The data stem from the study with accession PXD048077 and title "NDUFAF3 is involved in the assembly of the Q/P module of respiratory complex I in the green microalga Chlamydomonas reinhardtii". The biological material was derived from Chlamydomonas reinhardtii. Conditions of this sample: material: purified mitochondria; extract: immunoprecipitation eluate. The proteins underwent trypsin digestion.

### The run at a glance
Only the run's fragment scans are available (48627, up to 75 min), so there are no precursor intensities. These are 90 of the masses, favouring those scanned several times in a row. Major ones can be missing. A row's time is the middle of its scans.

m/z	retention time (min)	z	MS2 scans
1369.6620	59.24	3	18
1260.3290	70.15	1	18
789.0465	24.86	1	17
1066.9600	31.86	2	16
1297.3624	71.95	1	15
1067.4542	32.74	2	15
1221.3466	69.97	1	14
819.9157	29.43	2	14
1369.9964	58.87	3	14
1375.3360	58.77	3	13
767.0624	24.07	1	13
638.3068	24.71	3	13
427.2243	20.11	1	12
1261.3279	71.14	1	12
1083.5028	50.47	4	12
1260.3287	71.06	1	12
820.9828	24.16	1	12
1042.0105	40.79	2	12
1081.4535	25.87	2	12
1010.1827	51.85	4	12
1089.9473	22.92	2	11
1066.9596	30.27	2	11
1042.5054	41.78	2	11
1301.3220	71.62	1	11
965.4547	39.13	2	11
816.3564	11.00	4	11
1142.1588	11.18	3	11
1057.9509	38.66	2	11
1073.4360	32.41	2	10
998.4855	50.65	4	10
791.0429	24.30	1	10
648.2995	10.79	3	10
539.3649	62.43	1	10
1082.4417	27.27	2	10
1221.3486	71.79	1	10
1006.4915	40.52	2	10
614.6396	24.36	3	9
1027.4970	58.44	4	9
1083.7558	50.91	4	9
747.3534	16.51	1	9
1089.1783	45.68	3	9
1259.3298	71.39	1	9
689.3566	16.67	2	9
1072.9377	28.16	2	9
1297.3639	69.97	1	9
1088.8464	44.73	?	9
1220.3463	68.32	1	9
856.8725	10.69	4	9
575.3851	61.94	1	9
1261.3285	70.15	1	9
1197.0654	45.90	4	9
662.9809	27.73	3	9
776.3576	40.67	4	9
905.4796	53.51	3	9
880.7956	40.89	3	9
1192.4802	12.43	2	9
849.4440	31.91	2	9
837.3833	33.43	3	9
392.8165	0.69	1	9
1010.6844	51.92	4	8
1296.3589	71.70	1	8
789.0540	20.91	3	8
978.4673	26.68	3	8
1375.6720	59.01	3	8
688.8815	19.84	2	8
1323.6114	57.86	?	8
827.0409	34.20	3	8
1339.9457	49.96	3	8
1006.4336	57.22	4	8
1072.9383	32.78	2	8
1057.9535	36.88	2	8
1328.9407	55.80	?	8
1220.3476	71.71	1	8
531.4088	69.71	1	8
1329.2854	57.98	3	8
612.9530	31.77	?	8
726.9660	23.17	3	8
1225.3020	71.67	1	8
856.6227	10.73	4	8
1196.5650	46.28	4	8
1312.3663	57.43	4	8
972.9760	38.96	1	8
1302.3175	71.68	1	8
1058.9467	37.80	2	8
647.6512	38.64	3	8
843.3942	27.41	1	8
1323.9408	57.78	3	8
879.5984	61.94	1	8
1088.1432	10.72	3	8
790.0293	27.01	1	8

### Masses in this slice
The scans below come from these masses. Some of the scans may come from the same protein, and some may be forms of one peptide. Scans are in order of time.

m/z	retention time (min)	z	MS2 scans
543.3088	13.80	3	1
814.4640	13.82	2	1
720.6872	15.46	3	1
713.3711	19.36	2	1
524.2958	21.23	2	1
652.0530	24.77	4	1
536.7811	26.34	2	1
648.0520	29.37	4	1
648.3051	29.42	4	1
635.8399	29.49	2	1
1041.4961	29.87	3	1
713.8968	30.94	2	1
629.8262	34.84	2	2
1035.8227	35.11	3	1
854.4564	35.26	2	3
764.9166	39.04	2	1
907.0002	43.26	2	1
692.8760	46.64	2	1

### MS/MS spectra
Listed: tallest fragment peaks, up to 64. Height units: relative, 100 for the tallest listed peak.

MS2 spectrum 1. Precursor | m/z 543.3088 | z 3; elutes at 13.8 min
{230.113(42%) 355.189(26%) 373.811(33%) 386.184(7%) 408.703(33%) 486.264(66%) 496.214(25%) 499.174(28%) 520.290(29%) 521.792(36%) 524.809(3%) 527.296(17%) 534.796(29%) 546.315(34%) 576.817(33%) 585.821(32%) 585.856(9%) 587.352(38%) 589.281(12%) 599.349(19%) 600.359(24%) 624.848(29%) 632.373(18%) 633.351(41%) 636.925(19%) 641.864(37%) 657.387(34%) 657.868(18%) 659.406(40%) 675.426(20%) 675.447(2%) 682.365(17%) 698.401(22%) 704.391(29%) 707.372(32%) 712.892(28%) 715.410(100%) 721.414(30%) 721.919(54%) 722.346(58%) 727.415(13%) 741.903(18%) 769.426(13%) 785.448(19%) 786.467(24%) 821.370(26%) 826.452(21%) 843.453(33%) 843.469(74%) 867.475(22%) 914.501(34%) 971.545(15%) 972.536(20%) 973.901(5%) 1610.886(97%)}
Possible identities:
1. SVKTQIQQQQLQAK, 90%
Source protein: Uncharacterized protein (CHLRE_05g247950v5, A8I5S5)
Peaks accounted for:
y6	715.410
y7	843.469
y8²⁺	486.264
b11-NH3²⁺	633.351
y5	587.352
b11²⁺	641.864
b6	657.387
y12²⁺	721.414
y12-NH3²⁺	712.892
y7-NH3	826.452
b7	785.448
y8	971.545

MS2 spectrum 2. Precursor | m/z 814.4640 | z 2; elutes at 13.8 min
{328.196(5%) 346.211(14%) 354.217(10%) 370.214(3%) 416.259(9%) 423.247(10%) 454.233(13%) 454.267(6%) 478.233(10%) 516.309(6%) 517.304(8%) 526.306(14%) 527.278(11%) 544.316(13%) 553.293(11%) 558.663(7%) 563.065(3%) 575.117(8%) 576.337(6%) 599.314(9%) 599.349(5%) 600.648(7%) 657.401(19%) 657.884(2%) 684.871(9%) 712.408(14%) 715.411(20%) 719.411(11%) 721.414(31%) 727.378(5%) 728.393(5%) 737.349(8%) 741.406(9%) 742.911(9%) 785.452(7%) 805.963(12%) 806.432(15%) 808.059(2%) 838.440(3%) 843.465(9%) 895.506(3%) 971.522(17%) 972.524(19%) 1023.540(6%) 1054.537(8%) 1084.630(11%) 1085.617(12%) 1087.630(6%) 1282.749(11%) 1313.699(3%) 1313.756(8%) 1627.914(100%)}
The same neutral mass as scan 1, in a different charge state and at about the same time. The peaks in common include scan 1's b6, b7, y6, y7 and y12²⁺.
Possible identities:
1. SVKTQIQQQQLQAK, 99%
Source protein: Uncharacterized protein (CHLRE_05g247950v5, A8I5S5)
Peaks accounted for:
parent	1627.914
y12²⁺	721.414
y6	715.411
b6	657.401
y8 13C	972.524
y8	971.522
b5-H2O	526.306
y12-H2O²⁺	712.408
y3	346.211
b5	544.316
y9	1084.630
b5-NH3	527.278
y7	843.465
b13²⁺	741.406
b7	785.452
b9-H2O	1023.540
y3-H2O	328.196
y11	1313.699
b8-H2O	895.506

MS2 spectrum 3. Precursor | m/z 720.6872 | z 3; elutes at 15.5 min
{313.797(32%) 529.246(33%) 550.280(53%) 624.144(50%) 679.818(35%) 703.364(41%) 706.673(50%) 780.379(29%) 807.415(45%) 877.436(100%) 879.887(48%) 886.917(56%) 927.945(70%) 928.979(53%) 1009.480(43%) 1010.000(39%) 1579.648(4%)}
Possible identities:
1. AAYTTGDKKYSGDVTVDPSGK, 90%
Source protein: Uncharacterized protein (CHLRE_01g013700v5, A8HPF4)
Peaks accounted for:
y17²⁺	877.436
y18²⁺	927.945
b17²⁺	886.917
b10²⁺	550.280
y19²⁺	1009.480
y7	703.364
b13²⁺	679.818

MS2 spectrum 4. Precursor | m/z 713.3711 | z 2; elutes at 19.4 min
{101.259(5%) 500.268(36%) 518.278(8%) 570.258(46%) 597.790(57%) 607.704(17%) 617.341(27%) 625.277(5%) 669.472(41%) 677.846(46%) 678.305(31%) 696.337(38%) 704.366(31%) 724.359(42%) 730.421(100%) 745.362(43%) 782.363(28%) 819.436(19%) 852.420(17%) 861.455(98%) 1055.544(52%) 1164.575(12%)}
Possible identities:
1. AIGEGHMLVQGASR, 99%
Source protein: MalT-like TPR region domain-containing protein (CHLRE_06g267300v5, A0A2K3DN49)
Peaks accounted for:
y7	730.421
y8	861.455
y10	1055.544
y13²⁺	677.846
b7-H2O	678.305
parent-H2O²⁺	704.366
y6	617.341
b12	1164.575
y5	518.278

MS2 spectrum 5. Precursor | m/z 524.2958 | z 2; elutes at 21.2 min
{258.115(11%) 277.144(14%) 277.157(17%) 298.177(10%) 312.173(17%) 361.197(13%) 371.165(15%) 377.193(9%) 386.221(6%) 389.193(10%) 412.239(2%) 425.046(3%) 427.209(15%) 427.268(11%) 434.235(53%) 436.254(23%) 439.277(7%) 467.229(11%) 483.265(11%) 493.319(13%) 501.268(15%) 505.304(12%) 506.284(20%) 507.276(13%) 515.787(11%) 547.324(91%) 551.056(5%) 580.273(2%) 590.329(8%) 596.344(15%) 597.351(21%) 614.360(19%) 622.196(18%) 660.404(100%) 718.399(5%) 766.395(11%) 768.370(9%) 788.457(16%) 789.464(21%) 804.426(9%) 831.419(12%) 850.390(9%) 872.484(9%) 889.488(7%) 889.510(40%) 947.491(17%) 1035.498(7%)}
Possible identities:
1. SATQLLTASR, 99%
Source protein: MalT-like TPR region domain-containing protein (CHLRE_06g267300v5, A0A2K3DN49)
Peaks accounted for:
y6	660.404
y5	547.324
y4	434.235
y8	889.510
y8-H2O²⁺	436.254
b6	614.360
y7	788.457
b5	501.268
b6-H2O	596.344
parent-NH3²⁺	515.787
y8-NH3	872.484
y7-NH3²⁺	386.221

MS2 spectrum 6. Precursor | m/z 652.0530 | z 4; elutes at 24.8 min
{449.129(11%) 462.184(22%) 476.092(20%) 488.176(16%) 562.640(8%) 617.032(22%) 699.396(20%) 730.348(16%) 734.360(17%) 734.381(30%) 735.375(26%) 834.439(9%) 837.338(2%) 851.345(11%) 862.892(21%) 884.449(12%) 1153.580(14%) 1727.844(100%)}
Possible identities:
1. M(ox)ADDMAQVPYVTNPATHSMREPK, 45%
2. MADDM(ox)AQVPYVTNPATHSMREPK, 15%
These differ only in where the modification sits.
Source protein: Uncharacterized protein (CHLRE_05g247950v5, A8I5S5), if the peptide is right
Peaks accounted for, assuming the first:
y15	1727.844
y13²⁺	734.381
y6-NH3	730.348
y10	1153.580
y7	884.449
b4	449.129

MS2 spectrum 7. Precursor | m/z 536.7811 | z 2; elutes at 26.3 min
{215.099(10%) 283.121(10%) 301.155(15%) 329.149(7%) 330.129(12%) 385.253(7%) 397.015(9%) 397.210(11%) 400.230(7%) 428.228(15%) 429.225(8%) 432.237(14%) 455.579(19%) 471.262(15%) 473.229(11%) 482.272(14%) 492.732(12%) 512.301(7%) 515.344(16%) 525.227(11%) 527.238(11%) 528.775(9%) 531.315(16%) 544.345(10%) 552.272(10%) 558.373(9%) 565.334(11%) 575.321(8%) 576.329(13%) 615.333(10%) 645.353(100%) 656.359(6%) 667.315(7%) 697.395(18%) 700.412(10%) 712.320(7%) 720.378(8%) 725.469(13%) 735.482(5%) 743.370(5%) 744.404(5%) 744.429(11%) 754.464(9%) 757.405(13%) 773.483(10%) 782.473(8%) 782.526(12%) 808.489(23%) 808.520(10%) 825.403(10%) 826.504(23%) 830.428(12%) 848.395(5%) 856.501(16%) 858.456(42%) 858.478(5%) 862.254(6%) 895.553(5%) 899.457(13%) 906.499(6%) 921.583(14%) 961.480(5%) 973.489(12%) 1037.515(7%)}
Possible identities:
1. VDNVVNWAR, 98%
Source protein: NADH:ubiquinone oxidoreductase subunit 10 (CHLRE_12g492300v5, Q6V9B0)
Peaks accounted for:
y5	645.353
y7	858.456
a3	301.155
y3	432.237
y8	973.489
b2	215.099
b3	329.149
y6	744.404

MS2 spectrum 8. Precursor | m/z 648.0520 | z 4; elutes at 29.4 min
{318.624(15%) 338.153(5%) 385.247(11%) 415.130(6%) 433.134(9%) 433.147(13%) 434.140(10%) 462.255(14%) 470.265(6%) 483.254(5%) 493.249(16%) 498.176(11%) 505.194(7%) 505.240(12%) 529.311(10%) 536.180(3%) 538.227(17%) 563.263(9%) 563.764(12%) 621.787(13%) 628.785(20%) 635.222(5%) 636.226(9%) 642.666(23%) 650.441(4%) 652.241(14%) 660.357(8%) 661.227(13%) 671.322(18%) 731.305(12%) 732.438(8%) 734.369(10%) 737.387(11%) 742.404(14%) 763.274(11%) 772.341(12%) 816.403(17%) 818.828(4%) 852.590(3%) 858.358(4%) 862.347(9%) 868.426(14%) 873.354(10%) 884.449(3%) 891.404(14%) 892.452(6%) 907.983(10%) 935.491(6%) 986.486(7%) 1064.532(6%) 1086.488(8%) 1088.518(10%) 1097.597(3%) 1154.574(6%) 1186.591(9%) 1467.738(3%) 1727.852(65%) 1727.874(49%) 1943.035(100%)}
Possible identities:
1. MADDMAQVPYVTNPATHSMREPK, 90%
Source protein: Uncharacterized protein (CHLRE_05g247950v5, A8I5S5)
Peaks accounted for:
y15	1727.852
y8²⁺	493.249
b7	763.274
y13²⁺	734.369
y4	529.311
b4	433.134
b8	862.347
y5	660.357
b4-H2O	415.130
b6	635.222
y13	1467.738
y7	884.449

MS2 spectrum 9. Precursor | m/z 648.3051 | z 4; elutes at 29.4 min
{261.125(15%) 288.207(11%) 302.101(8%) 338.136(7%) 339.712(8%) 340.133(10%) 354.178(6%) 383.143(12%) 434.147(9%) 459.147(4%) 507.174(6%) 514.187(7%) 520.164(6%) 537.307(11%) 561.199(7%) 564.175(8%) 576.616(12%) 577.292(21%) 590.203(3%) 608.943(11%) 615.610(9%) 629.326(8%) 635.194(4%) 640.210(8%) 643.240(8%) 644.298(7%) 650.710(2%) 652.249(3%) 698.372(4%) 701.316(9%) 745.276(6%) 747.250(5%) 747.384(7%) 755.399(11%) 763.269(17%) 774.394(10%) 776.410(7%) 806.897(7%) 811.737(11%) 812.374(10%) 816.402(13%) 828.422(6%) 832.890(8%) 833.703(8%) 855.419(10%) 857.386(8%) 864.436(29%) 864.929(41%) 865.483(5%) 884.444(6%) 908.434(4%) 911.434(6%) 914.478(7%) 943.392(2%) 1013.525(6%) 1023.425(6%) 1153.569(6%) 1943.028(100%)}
Possible identities:
1. MADDMAQVPYVTNPATHSMREPK with an M+1 precursor, 65%
2. MADDMAQVPYVTN(deam)PATHSMREPK, 25%
Deamidation and a 13C precursor both add about 1 Da.
Source protein: Uncharacterized protein (CHLRE_05g247950v5, A8I5S5)
Peaks accounted for, assuming the first:
y15²⁺	864.436
y10²⁺	577.292
b7	763.269
y15³⁺	576.616
y15-H2O²⁺	855.419
b5	564.175
y14-H2O²⁺	806.897
y6	747.384
b7-H2O	745.276
y7	884.444
y18²⁺	1013.525
y10	1153.569

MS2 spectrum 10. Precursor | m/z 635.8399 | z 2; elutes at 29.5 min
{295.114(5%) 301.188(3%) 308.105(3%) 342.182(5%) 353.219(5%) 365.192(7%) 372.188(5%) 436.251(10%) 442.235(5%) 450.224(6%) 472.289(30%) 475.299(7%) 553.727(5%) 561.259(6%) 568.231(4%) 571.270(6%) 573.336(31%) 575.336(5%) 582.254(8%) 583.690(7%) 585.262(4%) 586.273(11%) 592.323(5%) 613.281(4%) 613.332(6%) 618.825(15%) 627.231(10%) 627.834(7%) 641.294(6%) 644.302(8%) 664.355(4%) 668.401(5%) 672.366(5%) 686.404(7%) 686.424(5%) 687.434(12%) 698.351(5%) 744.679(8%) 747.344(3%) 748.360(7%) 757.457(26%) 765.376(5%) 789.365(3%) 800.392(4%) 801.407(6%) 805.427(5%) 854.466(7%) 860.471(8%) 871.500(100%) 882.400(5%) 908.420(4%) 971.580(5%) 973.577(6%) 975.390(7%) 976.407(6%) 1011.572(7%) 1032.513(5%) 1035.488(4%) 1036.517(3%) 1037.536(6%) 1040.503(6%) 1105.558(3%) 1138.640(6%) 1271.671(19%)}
Possible identities:
1. DAGGVNALTPSLR, 90%
Source protein: MalT-like TPR region domain-containing protein (CHLRE_06g267300v5, A0A2K3DN49)
Peaks accounted for:
y8	871.500
y5	573.336
y4	472.289
y7	757.457
y8²⁺	436.251
y8-NH3	854.466
y6-H2O	668.401
y6	686.424
b8	698.351
b7	585.262
b7-NH3	568.231

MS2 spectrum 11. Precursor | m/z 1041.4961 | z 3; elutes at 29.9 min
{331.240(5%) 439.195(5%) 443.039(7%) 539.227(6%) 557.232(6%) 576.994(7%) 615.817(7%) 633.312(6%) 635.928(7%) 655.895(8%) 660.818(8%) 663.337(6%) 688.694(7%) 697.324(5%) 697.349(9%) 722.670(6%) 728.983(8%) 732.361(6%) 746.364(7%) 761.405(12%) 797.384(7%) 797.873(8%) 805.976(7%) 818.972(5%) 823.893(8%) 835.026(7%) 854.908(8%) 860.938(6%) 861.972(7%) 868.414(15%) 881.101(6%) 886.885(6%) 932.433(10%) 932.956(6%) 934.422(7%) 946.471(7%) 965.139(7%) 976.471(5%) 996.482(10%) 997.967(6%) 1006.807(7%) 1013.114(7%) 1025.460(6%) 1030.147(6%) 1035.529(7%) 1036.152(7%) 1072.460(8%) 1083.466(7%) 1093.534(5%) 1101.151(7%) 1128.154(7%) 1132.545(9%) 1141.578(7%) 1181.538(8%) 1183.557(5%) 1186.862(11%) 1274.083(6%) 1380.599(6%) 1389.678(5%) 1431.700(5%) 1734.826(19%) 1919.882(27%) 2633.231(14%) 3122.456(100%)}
Possible identities:
1. QHFLEGAQQGPAGAAEAAAGGAGEGQGQNMLAK, 90%
Source protein: MalT-like TPR region domain-containing protein (CHLRE_06g267300v5, A0A2K3DN49)
Peaks accounted for:
b21	1919.882
b18	1734.826
y7	761.405
y11	1132.545
b17-NH3²⁺	823.893
b26²⁺	1181.538
y9	946.471
b15²⁺	732.361
b28²⁺	1274.083
y3	331.240

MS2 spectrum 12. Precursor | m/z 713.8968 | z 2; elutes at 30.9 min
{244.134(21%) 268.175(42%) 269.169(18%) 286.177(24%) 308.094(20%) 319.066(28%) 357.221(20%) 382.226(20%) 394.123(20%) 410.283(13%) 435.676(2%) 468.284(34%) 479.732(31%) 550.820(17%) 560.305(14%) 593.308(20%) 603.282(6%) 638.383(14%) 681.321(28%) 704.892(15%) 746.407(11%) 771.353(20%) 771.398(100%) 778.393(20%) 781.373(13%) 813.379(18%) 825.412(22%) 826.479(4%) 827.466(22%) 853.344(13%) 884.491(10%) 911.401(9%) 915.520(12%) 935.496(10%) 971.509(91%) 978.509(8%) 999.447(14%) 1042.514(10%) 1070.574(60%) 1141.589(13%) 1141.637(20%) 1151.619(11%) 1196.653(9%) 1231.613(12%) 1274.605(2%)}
Possible identities:
1. LTAAVSLPNPASSAK, 90%
Source protein: Uncharacterized protein (CHLRE_01g013700v5, A8HPF4)
Peaks accounted for:
y8	771.398
y10	971.509
y11	1070.574
b3	286.177
y12	1141.637
parent-H2O²⁺	704.892
b7-H2O	638.383
y6	560.305
y9	884.491

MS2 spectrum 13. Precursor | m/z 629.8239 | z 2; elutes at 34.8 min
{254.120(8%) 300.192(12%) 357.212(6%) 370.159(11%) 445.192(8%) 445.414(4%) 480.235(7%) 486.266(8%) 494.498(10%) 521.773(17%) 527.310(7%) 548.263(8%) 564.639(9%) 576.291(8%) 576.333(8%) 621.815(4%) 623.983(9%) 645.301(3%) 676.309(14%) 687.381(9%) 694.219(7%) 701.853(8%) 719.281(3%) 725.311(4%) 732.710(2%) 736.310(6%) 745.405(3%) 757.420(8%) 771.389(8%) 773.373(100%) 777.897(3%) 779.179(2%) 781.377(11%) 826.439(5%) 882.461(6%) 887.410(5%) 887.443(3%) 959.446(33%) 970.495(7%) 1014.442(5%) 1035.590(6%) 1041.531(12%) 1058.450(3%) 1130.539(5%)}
Possible identities:
1. SLVWPGAVC(cam)GGR, 90%
Source protein: Flagellar radial spoke protein 4 (RSP4, Q01656)
Peaks accounted for:
y8	773.373
y9	959.446
y7	676.309
b3	300.192
b4	486.266
y5	548.263
y9²⁺	480.235
b9	970.495

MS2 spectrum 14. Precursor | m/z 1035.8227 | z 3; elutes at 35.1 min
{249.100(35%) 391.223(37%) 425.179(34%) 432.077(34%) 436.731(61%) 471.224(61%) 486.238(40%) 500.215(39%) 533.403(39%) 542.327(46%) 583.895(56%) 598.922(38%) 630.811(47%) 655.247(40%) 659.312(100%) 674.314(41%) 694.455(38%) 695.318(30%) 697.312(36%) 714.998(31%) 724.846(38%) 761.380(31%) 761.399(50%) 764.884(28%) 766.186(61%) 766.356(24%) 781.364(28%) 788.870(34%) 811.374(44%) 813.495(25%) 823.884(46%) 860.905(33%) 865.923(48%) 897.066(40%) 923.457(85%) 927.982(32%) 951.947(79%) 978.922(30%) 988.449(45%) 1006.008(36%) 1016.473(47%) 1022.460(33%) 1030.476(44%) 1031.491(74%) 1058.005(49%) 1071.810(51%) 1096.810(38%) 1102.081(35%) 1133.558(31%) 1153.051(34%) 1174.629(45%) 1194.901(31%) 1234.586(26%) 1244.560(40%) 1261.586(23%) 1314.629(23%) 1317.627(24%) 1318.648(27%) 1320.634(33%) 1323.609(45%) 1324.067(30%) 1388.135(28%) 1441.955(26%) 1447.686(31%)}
Possible identities:
1. (pyro)-QHFLEGAQQGPAGAAEAAAGGAGEGQGQNMLAK, 90%
Source protein: MalT-like TPR region domain-containing protein (CHLRE_06g267300v5, A0A2K3DN49)
Peaks accounted for:
y14²⁺	659.312
b21²⁺	951.947
y7	761.399
y19²⁺	865.923
y13²⁺	630.811
b17²⁺	823.884
b2	249.100
b9	1022.460
b6	695.318
b30²⁺	1388.135
y28²⁺	1234.586
b7	766.356
y14	1317.627

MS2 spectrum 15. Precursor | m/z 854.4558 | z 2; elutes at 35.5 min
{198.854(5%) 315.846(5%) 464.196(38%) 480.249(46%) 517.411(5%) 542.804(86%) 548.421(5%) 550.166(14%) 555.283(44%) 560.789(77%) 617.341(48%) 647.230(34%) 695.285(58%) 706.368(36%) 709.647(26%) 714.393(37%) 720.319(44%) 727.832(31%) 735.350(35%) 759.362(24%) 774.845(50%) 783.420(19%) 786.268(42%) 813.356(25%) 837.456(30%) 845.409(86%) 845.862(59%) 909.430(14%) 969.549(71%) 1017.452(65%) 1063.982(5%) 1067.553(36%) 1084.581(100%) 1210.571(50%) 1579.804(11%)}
Possible identities: no reliable match

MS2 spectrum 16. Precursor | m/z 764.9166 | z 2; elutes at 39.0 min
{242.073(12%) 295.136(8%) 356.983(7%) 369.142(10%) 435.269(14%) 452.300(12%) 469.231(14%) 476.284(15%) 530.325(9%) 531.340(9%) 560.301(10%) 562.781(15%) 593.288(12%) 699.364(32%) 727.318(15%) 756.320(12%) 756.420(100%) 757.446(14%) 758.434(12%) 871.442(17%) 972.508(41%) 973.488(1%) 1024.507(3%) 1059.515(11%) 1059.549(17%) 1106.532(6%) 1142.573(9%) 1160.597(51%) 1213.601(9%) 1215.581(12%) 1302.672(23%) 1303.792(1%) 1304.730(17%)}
Possible identities:
1. LLAATSTDPEELLR, 99%
Source protein: SET domain-containing protein (CHLRE_16g662500v5, A0A2K3CTL7)
Peaks accounted for:
y6	756.420
y10	1160.597
y8	972.508
y13-H2O²⁺	699.364
y12	1302.672
y7	871.442
y9	1059.515
y4	530.325
y11-H2O	1213.601
y10-H2O	1142.573

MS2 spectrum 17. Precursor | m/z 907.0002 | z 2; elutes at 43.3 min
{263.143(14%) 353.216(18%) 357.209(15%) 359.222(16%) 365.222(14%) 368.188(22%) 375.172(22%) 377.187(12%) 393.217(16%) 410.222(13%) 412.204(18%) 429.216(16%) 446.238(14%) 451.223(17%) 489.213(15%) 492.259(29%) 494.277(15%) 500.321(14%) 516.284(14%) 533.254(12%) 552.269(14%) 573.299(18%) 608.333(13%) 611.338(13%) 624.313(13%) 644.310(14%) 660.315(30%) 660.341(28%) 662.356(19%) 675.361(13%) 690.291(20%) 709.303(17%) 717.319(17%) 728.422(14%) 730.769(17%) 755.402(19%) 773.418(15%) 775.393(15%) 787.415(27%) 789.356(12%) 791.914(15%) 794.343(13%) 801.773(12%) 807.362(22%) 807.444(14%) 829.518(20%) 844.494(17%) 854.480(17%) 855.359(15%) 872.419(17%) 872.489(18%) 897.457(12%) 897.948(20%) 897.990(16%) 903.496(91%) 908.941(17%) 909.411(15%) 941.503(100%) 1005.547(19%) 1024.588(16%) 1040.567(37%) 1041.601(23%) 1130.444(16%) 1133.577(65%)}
Possible identities:
1. IVSGPATFVPGPLESVSR, 60%
Source protein: Band 7 domain-containing protein (CHLRE_02g095080v5, A0A2K3E1N9), if the peptide is right
Peaks accounted for:
y9	941.503
y10	1040.567
b8-H2O	755.402
b9	872.489
a9	844.494
b9-H2O	854.480
parent-H2O²⁺	897.990
y16-H2O²⁺	791.914
b4	357.209
b8	773.418
internal-PATFV	516.284
b7-H2O	608.333

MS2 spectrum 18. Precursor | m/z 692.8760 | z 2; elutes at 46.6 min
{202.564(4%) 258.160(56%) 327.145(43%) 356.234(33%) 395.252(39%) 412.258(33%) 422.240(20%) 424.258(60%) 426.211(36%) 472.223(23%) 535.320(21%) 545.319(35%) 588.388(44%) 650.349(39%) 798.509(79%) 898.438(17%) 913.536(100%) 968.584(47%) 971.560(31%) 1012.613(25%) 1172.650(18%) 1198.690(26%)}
Possible identities:
1. DAWVDPITAGLVK, 90%
Source protein: TsaA-like domain-containing protein (CHLRE_14g613450v5, A0A2K3CXE9)
Peaks accounted for:
y9	913.536
y8	798.509
y11	1198.690
y10	1012.613
b4	472.223
b8	898.438

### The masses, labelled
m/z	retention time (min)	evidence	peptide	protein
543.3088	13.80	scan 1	SVKTQIQQQQLQAK	Uncharacterized protein (A8I5S5)
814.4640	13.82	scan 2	SVKTQIQQQQLQAK	Uncharacterized protein (A8I5S5)
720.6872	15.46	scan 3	AAYTTGDKKYSGDVTVDPSGK	Uncharacterized protein (A8HPF4)
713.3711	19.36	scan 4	AIGEGHMLVQGASR	MalT-like TPR region domain-containing protein (A0A2K3DN49)
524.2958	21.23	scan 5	SATQLLTASR	MalT-like TPR region domain-containing protein (A0A2K3DN49)
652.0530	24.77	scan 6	M(ox)ADDMAQVPYVTNPATHSMREPK (only a guess)	Uncharacterized protein (A8I5S5), if the peptide is right
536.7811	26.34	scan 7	VDNVVNWAR	NADH:ubiquinone oxidoreductase subunit 10 (Q6V9B0)
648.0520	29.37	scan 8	MADDMAQVPYVTNPATHSMREPK	Uncharacterized protein (A8I5S5)
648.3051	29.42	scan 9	MADDMAQVPYVTNPATHSMREPK with an M+1 precursor (uncertain)	Uncharacterized protein (A8I5S5)
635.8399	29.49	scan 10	DAGGVNALTPSLR	MalT-like TPR region domain-containing protein (A0A2K3DN49)
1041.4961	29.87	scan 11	QHFLEGAQQGPAGAAEAAAGGAGEGQGQNMLAK	MalT-like TPR region domain-containing protein (A0A2K3DN49)
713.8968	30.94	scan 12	LTAAVSLPNPASSAK	Uncharacterized protein (A8HPF4)
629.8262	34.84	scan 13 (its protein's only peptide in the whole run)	SLVWPGAVC(cam)GGR	RSP4 (rests on one peptide)
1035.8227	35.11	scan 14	(pyro)-QHFLEGAQQGPAGAAEAAAGGAGEGQGQNMLAK	MalT-like TPR region domain-containing protein (A0A2K3DN49)
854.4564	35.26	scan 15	no label	-
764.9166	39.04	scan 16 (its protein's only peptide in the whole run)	LLAATSTDPEELLR	SET domain-containing protein (A0A2K3CTL7) (rests on one peptide)
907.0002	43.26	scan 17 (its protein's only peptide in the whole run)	IVSGPATFVPGPLESVSR (uncertain)	Band 7 domain-containing protein (A0A2K3E1N9), if the peptide is right (rests on one peptide)
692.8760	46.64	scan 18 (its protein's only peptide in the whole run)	DAWVDPITAGLVK	TsaA-like domain-containing protein (A0A2K3CXE9) (rests on one peptide)

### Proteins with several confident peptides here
- Scans 1, 2, 8 and 9: 2 peptides of Uncharacterized protein (CHLRE_05g247950v5, A8I5S5). These scans cover residues 112-125 and 162-184 of its 207 residues. Scan 6 may belong here too.
- Scans 3 and 12: 2 peptides of Uncharacterized protein (CHLRE_01g013700v5, A8HPF4). These scans cover residues 62-82 and 98-112 of its 280 residues.
- Scans 4, 5, 10, 11 and 14: 4 peptides of MalT-like TPR region domain-containing protein (CHLRE_06g267300v5, A0A2K3DN49). These scans cover residues 285-297, 420-462 and 501-514 of its 524 residues.